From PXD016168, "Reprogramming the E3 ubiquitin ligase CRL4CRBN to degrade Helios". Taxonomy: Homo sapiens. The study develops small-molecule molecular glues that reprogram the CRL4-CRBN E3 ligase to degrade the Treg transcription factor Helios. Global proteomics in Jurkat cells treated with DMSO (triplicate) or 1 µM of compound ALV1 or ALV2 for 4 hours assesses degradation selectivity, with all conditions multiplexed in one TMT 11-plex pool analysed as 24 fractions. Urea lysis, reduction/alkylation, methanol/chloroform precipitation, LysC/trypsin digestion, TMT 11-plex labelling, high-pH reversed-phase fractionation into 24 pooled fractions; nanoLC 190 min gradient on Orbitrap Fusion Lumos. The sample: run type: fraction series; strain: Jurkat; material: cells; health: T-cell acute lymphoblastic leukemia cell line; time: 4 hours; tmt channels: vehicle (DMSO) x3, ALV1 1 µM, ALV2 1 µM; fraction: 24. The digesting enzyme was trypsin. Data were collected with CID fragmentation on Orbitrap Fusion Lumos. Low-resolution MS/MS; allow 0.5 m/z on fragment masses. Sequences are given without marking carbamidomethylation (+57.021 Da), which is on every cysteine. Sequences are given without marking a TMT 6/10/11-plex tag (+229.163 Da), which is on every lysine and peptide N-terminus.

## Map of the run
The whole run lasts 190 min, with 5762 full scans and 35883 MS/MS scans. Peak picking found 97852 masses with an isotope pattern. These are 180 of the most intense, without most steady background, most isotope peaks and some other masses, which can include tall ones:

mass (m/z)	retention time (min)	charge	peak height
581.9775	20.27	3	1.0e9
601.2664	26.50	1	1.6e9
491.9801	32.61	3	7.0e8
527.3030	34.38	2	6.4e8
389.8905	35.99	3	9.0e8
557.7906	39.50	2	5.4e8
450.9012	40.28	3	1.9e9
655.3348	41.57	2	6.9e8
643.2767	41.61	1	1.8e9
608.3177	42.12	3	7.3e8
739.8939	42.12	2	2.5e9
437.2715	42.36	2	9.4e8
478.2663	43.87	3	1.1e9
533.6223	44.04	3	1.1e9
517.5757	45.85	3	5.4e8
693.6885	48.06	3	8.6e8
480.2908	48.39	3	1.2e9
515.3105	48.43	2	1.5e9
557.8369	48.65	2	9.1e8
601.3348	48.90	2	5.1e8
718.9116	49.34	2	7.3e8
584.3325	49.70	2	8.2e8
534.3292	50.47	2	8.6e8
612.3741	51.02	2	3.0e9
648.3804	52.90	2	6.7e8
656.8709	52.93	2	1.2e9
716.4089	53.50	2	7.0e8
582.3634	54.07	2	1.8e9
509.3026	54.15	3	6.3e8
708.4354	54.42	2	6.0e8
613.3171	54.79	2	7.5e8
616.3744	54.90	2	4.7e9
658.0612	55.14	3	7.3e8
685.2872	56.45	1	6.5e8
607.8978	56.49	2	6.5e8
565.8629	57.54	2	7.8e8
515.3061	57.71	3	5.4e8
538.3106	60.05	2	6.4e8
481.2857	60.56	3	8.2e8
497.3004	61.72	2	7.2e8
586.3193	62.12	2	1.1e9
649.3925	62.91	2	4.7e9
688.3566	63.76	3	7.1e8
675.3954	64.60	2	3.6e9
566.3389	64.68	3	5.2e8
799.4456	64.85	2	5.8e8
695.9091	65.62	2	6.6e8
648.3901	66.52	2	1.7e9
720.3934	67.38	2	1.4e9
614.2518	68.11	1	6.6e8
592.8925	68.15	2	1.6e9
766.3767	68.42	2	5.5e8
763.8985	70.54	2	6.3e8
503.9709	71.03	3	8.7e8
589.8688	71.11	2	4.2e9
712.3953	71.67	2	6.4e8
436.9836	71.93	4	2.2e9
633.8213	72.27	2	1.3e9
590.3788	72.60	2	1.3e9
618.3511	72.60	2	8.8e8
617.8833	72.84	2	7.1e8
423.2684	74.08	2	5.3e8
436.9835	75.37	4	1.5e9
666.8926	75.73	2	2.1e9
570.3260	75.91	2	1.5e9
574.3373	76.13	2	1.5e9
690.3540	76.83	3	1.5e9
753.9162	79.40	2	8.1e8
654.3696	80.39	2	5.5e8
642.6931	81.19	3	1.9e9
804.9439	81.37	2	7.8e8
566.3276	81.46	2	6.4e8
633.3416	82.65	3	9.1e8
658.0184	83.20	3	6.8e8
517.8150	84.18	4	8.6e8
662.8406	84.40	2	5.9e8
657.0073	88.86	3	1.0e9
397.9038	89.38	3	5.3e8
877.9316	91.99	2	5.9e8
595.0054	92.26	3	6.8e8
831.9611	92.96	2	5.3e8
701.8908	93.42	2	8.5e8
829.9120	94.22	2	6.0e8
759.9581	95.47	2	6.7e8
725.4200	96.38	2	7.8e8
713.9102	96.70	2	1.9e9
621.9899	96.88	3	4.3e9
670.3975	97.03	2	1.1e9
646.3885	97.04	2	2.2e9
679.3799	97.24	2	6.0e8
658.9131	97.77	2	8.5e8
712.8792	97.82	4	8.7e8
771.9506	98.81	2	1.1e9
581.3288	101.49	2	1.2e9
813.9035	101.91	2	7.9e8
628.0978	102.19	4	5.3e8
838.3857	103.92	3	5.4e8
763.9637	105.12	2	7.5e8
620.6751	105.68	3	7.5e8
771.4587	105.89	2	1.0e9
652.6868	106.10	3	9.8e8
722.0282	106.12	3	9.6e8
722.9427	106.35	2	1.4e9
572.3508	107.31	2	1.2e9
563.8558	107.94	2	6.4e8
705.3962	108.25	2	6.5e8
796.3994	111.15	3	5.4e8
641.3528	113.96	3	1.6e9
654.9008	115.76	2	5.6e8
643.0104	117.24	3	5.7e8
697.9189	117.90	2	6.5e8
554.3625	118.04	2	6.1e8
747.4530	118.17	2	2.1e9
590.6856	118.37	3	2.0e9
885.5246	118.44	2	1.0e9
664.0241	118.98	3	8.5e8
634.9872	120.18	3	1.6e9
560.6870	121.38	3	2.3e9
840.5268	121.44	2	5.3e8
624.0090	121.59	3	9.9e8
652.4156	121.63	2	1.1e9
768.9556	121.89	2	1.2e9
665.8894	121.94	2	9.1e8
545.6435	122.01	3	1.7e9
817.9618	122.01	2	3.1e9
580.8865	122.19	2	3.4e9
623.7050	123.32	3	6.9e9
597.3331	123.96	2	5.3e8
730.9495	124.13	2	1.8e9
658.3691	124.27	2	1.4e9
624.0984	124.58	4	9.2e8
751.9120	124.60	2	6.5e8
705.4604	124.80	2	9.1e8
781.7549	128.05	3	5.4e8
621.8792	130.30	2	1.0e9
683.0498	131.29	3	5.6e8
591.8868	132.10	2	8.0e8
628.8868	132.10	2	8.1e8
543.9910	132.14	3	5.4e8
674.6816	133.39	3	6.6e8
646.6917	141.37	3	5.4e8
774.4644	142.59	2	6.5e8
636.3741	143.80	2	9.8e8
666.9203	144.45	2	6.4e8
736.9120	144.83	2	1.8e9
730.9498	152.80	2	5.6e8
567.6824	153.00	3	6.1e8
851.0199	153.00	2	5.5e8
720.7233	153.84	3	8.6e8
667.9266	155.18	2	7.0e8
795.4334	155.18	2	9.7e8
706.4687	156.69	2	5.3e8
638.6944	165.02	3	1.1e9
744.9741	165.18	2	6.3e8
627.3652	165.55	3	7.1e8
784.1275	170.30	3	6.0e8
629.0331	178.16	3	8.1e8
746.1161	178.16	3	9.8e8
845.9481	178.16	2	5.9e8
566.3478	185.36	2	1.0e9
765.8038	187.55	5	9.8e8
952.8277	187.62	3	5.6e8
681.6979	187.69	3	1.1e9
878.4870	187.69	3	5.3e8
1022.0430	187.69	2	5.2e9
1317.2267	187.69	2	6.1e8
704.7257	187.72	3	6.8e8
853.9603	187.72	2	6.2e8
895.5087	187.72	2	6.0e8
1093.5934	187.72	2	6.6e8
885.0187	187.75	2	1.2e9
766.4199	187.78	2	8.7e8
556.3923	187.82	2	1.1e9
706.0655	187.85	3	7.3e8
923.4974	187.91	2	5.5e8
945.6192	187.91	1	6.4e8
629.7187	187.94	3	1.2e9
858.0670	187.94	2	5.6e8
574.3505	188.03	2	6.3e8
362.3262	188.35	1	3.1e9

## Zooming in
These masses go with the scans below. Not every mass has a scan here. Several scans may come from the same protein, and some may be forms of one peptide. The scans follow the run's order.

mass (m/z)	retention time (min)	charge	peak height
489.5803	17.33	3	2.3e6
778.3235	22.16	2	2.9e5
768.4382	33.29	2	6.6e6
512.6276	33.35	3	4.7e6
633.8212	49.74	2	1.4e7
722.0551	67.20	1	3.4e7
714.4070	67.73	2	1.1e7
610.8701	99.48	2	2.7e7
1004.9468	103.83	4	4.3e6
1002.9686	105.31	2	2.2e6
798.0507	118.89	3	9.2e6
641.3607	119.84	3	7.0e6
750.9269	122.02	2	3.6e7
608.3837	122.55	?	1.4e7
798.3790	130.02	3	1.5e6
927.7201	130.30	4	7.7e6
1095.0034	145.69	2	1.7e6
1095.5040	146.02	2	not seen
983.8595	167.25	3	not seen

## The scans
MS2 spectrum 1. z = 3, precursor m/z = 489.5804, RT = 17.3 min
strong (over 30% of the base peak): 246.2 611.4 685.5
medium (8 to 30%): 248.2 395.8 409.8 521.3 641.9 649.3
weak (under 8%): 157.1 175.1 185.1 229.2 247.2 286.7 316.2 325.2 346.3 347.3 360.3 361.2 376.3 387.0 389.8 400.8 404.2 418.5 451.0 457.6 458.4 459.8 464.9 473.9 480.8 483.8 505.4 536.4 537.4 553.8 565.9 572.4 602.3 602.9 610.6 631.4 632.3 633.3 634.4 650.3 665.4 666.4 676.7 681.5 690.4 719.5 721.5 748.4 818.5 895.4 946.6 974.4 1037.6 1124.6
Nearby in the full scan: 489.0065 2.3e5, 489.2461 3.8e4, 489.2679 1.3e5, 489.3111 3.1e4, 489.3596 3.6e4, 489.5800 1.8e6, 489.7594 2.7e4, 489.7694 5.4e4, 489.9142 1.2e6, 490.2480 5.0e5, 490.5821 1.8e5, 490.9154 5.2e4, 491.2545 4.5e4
Sequence: PSGTFVQCDAR (prob. 99%)
Explained peaks:
175.1,y1
246.2,y2
521.3,y4
649.3,y5
748.4,y6
895.4,y7
286.7,b4++
360.3,b5++
818.5,b6
409.8,b6++
473.9,b7++
611.4,b9++
229.2,y2-NH3
632.3,y5-NH3
400.8,b6-H2O++
464.9,b7-H2O++
633.3,y5-NH3 isotope
650.3,y5 isotope

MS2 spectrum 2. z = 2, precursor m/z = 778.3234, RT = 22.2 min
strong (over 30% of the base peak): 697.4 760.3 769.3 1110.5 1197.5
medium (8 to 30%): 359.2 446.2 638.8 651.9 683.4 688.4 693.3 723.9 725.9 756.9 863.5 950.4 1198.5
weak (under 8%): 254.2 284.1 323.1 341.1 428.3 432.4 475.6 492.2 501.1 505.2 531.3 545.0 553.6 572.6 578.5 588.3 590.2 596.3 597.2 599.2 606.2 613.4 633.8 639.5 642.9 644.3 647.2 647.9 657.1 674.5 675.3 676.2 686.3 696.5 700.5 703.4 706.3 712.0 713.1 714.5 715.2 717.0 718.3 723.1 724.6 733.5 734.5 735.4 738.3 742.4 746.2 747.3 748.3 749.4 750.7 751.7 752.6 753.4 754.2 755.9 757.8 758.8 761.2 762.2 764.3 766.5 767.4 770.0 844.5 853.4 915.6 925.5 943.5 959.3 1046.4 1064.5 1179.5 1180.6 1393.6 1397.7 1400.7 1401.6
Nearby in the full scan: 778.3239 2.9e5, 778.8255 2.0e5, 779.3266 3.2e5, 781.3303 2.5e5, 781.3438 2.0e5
Sequence: M(ox)DPNCSCSPVGS (prob. 99%)
Explained peaks:
359.2,y4
446.2,y5
606.2,y6
693.3,y7
853.4,y8
1064.5,y10
492.2,b2
703.4,b4
863.5,b5
950.4,b6
1110.5,b7
1197.5,b8
1393.6,b10
341.1,y4-H2O
428.3,y5-H2O
588.3,y6-H2O
769.3,p-H2O++
1198.5,b8 isotope

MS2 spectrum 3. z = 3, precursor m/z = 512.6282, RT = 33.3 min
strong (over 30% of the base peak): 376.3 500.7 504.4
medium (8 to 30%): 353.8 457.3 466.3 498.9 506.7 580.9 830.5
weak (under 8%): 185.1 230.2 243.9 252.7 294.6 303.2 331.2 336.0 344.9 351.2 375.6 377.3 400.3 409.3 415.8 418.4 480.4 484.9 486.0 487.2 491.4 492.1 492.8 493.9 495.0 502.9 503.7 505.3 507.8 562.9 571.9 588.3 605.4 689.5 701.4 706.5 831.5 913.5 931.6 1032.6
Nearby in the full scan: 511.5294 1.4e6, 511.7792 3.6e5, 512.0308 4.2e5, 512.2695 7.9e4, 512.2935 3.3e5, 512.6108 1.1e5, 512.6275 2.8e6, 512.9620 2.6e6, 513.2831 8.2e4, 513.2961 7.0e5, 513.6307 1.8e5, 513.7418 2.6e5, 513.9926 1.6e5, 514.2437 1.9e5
Sequence: TQELETTQK (prob. 99%)
Explained peaks:
376.3,y1
504.4,y2
252.7,y2++
605.4,y3
706.5,y4
353.8,y4++
331.2,b1
588.3,b3
701.4,b4
351.2,b4++
830.5,b5
415.8,b5++
931.6,b6
1032.6,b7
580.9,b8++
344.9,y4-H2O++
913.5,b6-H2O
457.3,b6-H2O++
571.9,b8-H2O++
506.7,p-H2O+++
377.3,y1 isotope
505.3,y2 isotope
831.5,b5 isotope

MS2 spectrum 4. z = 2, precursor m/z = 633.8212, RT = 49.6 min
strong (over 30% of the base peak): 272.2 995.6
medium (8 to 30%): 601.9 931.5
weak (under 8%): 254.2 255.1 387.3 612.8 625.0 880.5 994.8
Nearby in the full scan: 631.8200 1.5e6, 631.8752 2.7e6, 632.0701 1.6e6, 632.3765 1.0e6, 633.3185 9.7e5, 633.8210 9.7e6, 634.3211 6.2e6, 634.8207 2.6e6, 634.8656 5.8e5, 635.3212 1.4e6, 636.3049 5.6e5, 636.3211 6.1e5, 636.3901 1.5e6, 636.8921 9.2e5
Sequence: LQM(ox)FDDPR (prob. 90%)
Explained peaks:
272.2,y2
387.3,y3
880.5,b5
995.6,b6
254.2,y2-H2O
625.0,p-H2O++

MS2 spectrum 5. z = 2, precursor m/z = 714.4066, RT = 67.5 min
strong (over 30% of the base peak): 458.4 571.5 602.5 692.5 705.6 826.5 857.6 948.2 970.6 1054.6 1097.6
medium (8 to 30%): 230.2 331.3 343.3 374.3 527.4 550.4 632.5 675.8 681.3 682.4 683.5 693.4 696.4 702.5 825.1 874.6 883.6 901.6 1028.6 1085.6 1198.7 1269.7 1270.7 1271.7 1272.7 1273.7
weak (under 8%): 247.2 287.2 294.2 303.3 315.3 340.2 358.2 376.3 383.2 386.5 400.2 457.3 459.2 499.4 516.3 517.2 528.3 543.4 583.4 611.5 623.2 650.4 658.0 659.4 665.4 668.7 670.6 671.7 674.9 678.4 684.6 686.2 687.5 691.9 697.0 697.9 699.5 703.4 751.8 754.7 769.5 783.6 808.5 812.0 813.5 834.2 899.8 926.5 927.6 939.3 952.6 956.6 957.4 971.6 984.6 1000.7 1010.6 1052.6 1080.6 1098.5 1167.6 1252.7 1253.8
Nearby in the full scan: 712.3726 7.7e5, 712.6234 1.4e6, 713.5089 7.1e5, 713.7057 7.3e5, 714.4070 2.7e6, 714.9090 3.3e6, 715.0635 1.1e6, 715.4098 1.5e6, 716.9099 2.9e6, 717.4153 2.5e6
Sequence: LDIPTGTTPQR (prob. 99%)
Explained peaks:
303.3,y2
400.2,y3
602.5,y5
659.4,y6
857.6,y8
970.6,y9
1085.6,y10
343.3,b1
458.4,b2
571.5,b3
769.5,b5
826.5,b6
927.6,b7
1028.6,b8
1253.8,b10
383.2,y3-NH3
952.6,y9-H2O
650.4,b4-H2O
808.5,b6-H2O
1010.6,b8-H2O
315.3,a1
1000.7,a8
705.6,p-H2O++
971.6,y9 isotope

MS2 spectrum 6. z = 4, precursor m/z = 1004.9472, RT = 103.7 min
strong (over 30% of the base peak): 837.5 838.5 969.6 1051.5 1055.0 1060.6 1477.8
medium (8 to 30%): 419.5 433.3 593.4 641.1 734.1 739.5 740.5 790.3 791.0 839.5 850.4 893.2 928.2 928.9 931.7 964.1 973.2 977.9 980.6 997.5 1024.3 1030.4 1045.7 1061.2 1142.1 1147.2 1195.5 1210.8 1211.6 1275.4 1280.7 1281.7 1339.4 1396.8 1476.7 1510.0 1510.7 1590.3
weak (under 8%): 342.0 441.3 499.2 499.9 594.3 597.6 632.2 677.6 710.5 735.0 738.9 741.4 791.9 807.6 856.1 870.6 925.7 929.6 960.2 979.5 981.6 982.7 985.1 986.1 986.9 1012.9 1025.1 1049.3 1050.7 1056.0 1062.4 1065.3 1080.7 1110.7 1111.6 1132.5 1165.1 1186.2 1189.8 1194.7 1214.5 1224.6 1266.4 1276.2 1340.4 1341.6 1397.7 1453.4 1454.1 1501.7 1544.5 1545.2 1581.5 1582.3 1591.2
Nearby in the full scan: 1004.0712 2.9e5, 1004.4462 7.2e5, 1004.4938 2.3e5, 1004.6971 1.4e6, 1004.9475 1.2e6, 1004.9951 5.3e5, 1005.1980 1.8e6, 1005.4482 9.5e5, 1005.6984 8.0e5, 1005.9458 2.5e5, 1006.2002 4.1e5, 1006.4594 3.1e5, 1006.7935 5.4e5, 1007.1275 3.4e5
Sequence: SSSQWHHN(deam)CLICDNCYQQQDNLCPFCGK selected as M+1 (prob. 50%); else SSSQ(deam)WHHNCLICDNCYQQQDNLCPFCGK selected as M+1 (prob. 15%); else SSSQWHHNCLICDNCYQQQDNLCPFCGK selected as M+2 (prob. 10%); else SSSQWHHNCLICDN(deam)CYQQQDNLCPFCGK selected as M+1 (prob. 10%); else another sequence or form (prob. 15%)
A deamidated peptide is hard to tell from a heavier isotope of the unmodified one.
Explained peaks (best match):
433.3,y2
593.4,y3
740.5,y4
837.5,y5
419.5,y5++
997.5,y6
1110.7,y7
1224.6,y8
1024.3,y14++
1194.7,b8
791.0,b11++
928.9,b13++
1147.2,b16++
1210.8,b17++
850.4,b18+++
893.2,b19+++
1396.8,b20++
931.7,b20+++
969.6,b21+++
1510.0,b22++
1590.3,b23++
1060.6,b23+++
1142.1,b25+++
1195.5,b26+++
979.5,y6-H2O
1051.5,a7
1275.4,y18++ or b18++
1339.4,b19++ or y9
594.3,y3 isotope
741.4,y4 isotope
838.5,y5 isotope
1111.6,y7 isotope

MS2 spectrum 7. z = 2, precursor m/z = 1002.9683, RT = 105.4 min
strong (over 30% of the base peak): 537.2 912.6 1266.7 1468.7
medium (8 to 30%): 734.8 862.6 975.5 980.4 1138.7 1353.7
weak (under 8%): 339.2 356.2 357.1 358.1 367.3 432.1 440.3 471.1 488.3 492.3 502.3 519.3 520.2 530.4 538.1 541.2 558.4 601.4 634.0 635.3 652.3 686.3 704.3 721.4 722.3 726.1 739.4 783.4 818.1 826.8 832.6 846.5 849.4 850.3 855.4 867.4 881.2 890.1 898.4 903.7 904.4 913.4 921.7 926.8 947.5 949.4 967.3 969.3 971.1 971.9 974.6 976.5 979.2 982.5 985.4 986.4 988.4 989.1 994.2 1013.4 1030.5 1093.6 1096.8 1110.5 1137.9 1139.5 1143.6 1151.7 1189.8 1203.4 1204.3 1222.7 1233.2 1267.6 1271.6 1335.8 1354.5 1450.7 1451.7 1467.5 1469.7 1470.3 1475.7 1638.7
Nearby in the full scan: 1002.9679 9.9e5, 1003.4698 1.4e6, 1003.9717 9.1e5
Sequence: HYGFQLYQSDPSGNY (prob. 99%)
Explained peaks:
440.3,y4
537.2,y5
652.3,y6
739.4,y7
867.4,y8
1030.5,y9
1143.6,y10
1271.6,y11
1638.7,y14
367.3,b1
530.4,b2
862.6,b5
975.5,b6
1138.7,b7
1266.7,b8
1353.7,b9
1468.7,b10
734.8,b10++
912.6,b14++
519.3,y5-H2O
520.2,y5-NH3
635.3,y6-NH3
722.3,y7-NH3
849.4,y8-H2O
1335.8,b9-H2O
1450.7,b10-H2O
502.3,a2
538.1,y5 isotope
976.5,b6 isotope
1139.5,b7 isotope
1267.6,b8 isotope
1469.7,b10 isotope

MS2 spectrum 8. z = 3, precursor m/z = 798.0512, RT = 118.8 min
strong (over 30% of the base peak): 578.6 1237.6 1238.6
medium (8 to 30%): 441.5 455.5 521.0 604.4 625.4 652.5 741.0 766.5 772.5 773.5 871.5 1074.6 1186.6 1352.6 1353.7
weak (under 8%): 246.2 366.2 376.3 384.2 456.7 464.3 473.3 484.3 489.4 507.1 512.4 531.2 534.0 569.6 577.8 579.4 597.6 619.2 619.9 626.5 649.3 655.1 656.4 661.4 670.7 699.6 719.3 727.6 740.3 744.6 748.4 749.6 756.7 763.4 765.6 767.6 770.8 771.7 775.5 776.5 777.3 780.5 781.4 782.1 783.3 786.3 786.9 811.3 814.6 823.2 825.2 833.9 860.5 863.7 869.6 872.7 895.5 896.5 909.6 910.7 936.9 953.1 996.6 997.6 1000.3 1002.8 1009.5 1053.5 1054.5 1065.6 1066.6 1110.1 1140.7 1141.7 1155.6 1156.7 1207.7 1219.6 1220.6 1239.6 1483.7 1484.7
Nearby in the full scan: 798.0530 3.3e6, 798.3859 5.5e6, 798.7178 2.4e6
Compared with scan 1, the neutral mass is about 925.41 Da heavier. Recurring here: scan 1's y2, y5, y6 and y7.
Sequence: GPQLFHMDPSGTFVQCDAR (prob. 99%)
Explained peaks:
246.2,y2
649.3,y5
748.4,y6
895.5,y7
1237.6,y11
1352.6,y12
1483.7,y13
384.2,b2
512.4,b3
625.4,b4
772.5,b5
909.6,b6
455.5,b6++
521.0,b7++
1155.6,b8
578.6,b8++
1219.6,y11-H2O
626.5,b4 isotope
773.5,b5 isotope
896.5,y7 isotope

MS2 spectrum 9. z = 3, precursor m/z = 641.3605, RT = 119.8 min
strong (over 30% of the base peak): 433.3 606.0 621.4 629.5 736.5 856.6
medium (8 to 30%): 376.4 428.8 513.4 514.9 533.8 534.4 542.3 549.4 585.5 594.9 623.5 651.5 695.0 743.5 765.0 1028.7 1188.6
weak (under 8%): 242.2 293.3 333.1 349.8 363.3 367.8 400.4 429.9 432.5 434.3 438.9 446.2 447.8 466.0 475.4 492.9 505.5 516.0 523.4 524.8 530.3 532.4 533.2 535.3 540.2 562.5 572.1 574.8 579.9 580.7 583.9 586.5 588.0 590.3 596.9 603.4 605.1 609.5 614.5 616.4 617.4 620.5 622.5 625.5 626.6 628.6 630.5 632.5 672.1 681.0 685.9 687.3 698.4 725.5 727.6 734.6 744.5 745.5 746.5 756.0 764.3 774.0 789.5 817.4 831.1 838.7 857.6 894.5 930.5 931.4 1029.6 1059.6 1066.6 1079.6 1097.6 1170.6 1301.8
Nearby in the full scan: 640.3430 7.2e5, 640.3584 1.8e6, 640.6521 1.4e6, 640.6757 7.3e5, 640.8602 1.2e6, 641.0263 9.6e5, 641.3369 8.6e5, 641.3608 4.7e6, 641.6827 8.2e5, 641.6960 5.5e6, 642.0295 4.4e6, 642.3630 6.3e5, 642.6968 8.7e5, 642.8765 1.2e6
Sequence: GIITEIN(deam)GCISTGK (prob. 95%)
Explained peaks:
376.4,y1
433.3,y2
534.4,y3
621.4,y4
734.6,y5
367.8,y5++
894.5,y6
447.8,y6++
1066.6,y8
533.8,y8++
590.3,y9++
513.4,b3
614.5,b4
743.5,b5
856.6,b6
428.8,b6++
1028.7,b8
514.9,b8++
1188.6,b9
594.9,b9++
1301.8,b10
651.5,b10++
695.0,b11++
745.5,b12++
774.0,b13++
603.4,y4-H2O
838.7,b6-H2O
685.9,b11-H2O++
736.5,b12-H2O++
765.0,b13-H2O++
434.3,y2 isotope
535.3,y3 isotope
622.5,y4 isotope
744.5,b5 isotope
857.6,b6 isotope
1029.6,b8 isotope

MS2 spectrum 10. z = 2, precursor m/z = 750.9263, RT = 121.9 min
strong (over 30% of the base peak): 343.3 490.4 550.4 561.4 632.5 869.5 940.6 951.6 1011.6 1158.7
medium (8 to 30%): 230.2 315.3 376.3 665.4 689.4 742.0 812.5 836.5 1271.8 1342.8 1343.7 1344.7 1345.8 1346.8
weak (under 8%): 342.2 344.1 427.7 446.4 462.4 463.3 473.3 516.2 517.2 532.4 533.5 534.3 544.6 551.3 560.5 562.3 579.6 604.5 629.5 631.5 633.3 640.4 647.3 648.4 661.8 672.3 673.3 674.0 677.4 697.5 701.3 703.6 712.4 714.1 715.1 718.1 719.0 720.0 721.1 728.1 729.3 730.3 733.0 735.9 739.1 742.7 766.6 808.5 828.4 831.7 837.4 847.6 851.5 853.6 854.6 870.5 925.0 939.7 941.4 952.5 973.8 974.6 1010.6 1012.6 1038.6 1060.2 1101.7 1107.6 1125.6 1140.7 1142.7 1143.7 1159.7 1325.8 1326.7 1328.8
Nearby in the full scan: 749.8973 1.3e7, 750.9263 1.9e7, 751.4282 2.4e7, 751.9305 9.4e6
Sequence: IFAAGFDSSK (prob. 99%)
Explained peaks:
376.3,y1
463.3,y2
550.4,y3
665.4,y4
812.5,y5
869.5,y6
940.6,y7
1011.6,y8
1158.7,y9
343.3,b1
490.4,b2
561.4,b3
632.5,b4
689.4,b5
836.5,b6
951.6,b7
1038.6,b8
1125.6,b9
532.4,y3-H2O
648.4,y4-NH3
1140.7,y9-H2O
473.3,b2-NH3
315.3,a1
462.4,a2
604.5,a4
808.5,a6
742.0,p-H2O++
551.3,y3 isotope
562.3,b3 isotope
633.3,b4 isotope
837.4,b6 isotope
870.5,y6 isotope
941.4,y7 isotope
952.5,b7 isotope
1012.6,y8 isotope
1159.7,y9 isotope

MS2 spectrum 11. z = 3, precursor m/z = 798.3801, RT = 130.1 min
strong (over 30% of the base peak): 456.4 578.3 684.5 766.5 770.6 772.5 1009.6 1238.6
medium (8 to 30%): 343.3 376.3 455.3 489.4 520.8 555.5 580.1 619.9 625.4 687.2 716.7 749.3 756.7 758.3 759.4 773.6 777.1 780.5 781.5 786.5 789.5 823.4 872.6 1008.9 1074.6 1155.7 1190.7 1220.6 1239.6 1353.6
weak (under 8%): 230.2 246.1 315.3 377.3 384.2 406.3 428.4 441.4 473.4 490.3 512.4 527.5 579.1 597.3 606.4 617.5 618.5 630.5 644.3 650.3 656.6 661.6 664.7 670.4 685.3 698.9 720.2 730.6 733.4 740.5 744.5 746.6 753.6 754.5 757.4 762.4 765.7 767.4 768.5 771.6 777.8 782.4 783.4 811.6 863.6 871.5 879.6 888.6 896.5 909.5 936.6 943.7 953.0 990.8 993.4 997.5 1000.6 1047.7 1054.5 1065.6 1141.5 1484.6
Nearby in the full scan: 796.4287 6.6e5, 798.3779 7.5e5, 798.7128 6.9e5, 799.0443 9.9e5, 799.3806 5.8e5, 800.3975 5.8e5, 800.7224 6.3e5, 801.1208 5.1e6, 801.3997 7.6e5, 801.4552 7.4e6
Against scan 8, the neutral mass is about 0.99 Da heavier. Recurring here: that scan's b4, b5, b6, b6++, b7++, b8, b8++ and y2.
Sequence: GPQLFHMDPSGTFVQ(deam)CDAR (prob. 90%)
Explained peaks:
246.1,y2
650.3,y5
749.3,y6
896.5,y7
997.5,y8
1054.5,y9
1141.5,y10
1238.6,y11
619.9,y11++
1353.6,y12
1484.6,y13
811.6,y14++
384.2,b2
512.4,b3
625.4,b4
772.5,b5
909.5,b6
455.3,b6++
520.8,b7++
1155.7,b8
578.3,b8++
670.4,b10++
698.9,b11++
872.6,b14++
1074.6,b17++
343.3,y3-H2O
1220.6,y11-H2O
754.5,b5-H2O
744.5,a5
773.6,b5 isotope
1239.6,y11 isotope

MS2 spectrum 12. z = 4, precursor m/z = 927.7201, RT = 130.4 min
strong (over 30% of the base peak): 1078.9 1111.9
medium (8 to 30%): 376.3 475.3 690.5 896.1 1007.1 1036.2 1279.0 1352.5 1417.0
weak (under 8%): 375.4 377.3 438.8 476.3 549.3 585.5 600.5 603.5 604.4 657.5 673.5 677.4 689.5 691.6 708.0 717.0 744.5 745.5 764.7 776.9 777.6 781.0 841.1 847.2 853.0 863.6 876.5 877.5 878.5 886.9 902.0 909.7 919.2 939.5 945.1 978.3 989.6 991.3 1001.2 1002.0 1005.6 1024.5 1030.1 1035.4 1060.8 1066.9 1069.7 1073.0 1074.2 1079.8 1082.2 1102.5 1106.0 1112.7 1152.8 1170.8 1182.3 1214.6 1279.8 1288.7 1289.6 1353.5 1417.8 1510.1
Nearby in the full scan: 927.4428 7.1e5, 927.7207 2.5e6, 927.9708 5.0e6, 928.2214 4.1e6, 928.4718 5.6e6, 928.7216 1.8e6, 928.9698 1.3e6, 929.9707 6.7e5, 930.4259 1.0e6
Sequence: QSIVSPSSTTQSLGQSHNSPSSEFEWSQVK (prob. 99%)
Explained peaks:
376.3,y1
475.3,y2
603.5,y3
690.5,y4
876.5,y5
1005.6,y6
776.9,y11++
1082.2,y17++
657.5,b4
744.5,b5
1078.9,b19++
1170.8,b21++
1279.0,b23++
1352.5,b24++
1417.0,b25++
1073.0,y17-H2O++
1111.9,y29-H2O+++ or b29+++
377.3,y1 isotope
476.3,y2 isotope
604.4,y3 isotope
691.6,y4 isotope
745.5,b5 isotope
877.5,y5 isotope

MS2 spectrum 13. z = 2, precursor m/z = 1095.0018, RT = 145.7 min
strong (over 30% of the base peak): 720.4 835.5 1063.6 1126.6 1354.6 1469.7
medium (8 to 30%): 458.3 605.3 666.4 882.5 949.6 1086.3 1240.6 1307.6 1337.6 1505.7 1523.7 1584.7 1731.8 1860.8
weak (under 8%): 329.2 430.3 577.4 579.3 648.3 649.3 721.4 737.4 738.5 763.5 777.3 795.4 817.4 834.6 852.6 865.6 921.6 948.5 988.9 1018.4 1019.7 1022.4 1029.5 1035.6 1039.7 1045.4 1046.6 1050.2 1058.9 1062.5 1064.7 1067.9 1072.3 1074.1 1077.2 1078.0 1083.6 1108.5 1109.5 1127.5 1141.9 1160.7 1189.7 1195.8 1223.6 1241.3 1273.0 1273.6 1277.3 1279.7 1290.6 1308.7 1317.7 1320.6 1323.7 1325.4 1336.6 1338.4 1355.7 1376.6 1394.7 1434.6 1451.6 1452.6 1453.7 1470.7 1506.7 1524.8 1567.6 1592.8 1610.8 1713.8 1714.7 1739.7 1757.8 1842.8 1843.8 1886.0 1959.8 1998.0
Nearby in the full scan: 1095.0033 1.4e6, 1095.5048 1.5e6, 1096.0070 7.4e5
Sequence: VEFDDNNPFSESFQER (prob. 99%)
Explained peaks:
579.3,y4
666.4,y5
795.4,y6
882.5,y7
1029.5,y8
1126.6,y9
1240.6,y10
1354.6,y11
1469.7,y12
1584.7,y13
1731.8,y14
1860.8,y15
329.2,b1
458.3,b2
605.3,b3
720.4,b4
835.5,b5
949.6,b6
1063.6,b7
1160.7,b8
1307.6,b9
1394.7,b10
1523.7,b11
1610.8,b12
1757.8,b13
648.3,y5-H2O
1108.5,y9-H2O
1223.6,y10-NH3
1336.6,y11-H2O
1337.6,y11-NH3
1451.6,y12-H2O
1452.6,y12-NH3
1567.6,y13-NH3
1713.8,y14-H2O
1714.7,y14-NH3
1842.8,y15-H2O
817.4,b5-H2O
1046.6,b7-NH3
1290.6,b9-NH3
1505.7,b11-H2O
1592.8,b12-H2O
430.3,a2
577.4,a3
921.6,a6
1035.6,a7
1279.7,a9
1086.3,p-H2O++
721.4,b4 isotope
1064.7,b7 isotope
1127.5,y9 isotope
1308.7,b9 isotope
1338.4,y11-NH3 isotope
1355.7,y11 isotope
1453.7,y12-NH3 isotope
1470.7,y12 isotope
1524.8,b11 isotope

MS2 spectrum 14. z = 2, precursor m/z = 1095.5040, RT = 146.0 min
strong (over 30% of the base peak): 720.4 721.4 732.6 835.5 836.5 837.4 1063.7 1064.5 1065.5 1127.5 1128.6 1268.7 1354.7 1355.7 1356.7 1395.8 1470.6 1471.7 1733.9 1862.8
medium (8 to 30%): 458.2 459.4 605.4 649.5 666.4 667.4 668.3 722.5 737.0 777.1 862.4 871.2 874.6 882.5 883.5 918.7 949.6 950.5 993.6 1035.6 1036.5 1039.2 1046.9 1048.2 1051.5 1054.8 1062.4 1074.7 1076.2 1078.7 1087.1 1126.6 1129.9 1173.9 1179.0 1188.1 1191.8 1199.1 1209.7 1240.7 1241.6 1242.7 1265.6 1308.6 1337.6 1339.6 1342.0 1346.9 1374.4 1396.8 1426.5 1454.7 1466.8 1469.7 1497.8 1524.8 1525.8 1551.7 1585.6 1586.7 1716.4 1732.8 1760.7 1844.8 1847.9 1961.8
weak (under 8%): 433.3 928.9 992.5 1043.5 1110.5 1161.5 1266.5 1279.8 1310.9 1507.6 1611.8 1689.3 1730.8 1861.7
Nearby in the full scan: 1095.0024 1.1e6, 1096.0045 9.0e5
Sequence: VEFDDNN(deam)PFSESFQER (prob. 50%); else VEFDDN(deam)NPFSESFQER (prob. 40%)
Explained peaks (best match):
666.4,y5
882.5,y7
1126.6,y9
1241.6,y10
1355.7,y11
1470.6,y12
1585.6,y13
1732.8,y14
1861.7,y15
458.2,b2
605.4,b3
720.4,b4
835.5,b5
949.6,b6
1064.5,b7
1161.5,b8
1308.6,b9
1395.8,b10
1524.8,b11
1611.8,b12
1337.6,y11-H2O
1844.8,y15-NH3
1507.6,b11-NH3
1730.8,a13
1065.5,b7 isotope
1242.7,y10 isotope
1356.7,y11 isotope
1396.8,b10 isotope
1525.8,b11 isotope

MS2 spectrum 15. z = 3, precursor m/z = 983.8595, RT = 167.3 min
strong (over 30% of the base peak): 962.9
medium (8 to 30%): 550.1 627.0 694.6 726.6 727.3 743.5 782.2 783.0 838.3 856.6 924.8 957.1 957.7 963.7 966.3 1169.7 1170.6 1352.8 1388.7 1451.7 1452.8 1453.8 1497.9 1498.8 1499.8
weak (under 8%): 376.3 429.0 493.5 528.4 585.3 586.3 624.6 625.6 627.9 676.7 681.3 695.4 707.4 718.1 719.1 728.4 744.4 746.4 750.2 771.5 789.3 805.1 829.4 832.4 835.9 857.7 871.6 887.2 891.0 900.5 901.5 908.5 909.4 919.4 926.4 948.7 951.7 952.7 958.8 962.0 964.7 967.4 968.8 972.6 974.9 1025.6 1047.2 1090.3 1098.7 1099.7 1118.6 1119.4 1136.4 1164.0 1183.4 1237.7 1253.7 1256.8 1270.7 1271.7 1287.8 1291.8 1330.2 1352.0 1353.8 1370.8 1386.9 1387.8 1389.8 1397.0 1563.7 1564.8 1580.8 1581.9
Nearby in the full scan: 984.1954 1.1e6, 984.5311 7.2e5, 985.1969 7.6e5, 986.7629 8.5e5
Sequence: LNATNIELATVQPGQN(deam)FHM(ox)FTK (prob. 45%); else LNATN(deam)IELATVQPGQNFHM(ox)FTK (prob. 30%); else LN(deam)ATNIELATVQPGQNFHM(ox)FTK (prob. 10%); else LNATNIELATVQPGQ(deam)NFHM(ox)FTK (prob. 5%)
The peaks do not settle the modification site.
Explained peaks (best match):
376.3,y1
771.5,y4
908.5,y5
1170.6,y7
1452.8,y10
1580.8,y11
528.4,b3
743.5,b5
856.6,b6
1098.7,b8
550.1,b8++
1169.7,b9
1270.7,b10
1497.9,b12
1287.8,b21++
1253.7,b10-NH3
1352.8,b11-NH3
744.4,b5 isotope
857.7,b6 isotope
909.4,y5 isotope
1353.8,b11-NH3 isotope
1453.8,y10 isotope
1581.9,y11 isotope

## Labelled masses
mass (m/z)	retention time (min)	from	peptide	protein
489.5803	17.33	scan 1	PSGTFVQCDAR	PSMA5
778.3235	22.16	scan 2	M(ox)DPNCSCSPVGS	MT1X
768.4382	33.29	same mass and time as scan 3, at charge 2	TQELETTQK	KIF11
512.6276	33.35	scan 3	TQELETTQK	KIF11
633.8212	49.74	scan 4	LQM(ox)FDDPR	KIF11
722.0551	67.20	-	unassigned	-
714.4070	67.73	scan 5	LDIPTGTTPQR	KIF11
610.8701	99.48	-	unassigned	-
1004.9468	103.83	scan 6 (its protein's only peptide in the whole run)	SSSQWHHN(deam)CLICDNCYQQQDNLCPFCGK selected as M+1 (only a guess)	KMT2C, if the peptide is right (rests on one peptide)
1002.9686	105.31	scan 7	HYGFQLYQSDPSGNY	PSMA4
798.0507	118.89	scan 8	GPQLFHMDPSGTFVQCDAR	PSMA5
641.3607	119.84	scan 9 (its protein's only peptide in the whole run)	GIITEIN(deam)GCISTGK	RIOK1 (rests on one peptide)
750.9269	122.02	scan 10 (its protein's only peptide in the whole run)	IFAAGFDSSK	PELI2 (rests on one peptide)
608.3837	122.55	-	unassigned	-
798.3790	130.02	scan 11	GPQLFHMDPSGTFVQ(deam)CDAR	PSMA5
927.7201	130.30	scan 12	QSIVSPSSTTQSLGQSHNSPSSEFEWSQVK	ANKRD50
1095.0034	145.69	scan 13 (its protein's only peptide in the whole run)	VEFDDNNPFSESFQER	KMT2C (rests on one peptide)
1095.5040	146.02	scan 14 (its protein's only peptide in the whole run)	VEFDDNN(deam)PFSESFQER (uncertain)	KMT2C (rests on one peptide)
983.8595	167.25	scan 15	LNATNIELATVQPGQN(deam)FHM(ox)FTK (site uncertain)	PSMA5

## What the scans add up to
- Scans 1, 8, 11 and 15: 3 peptides of Proteasome subunit alpha type-5 (PSMA5, P28066). These scans cover residues 150-168 and 210-231 of its 241 residues.
- Scans 3, 4 and 5: 3 peptides of Kinesin-like protein KIF11 (KIF11, P52732). These scans cover residues 182-189, 458-466 and 919-929 of its 1056 residues.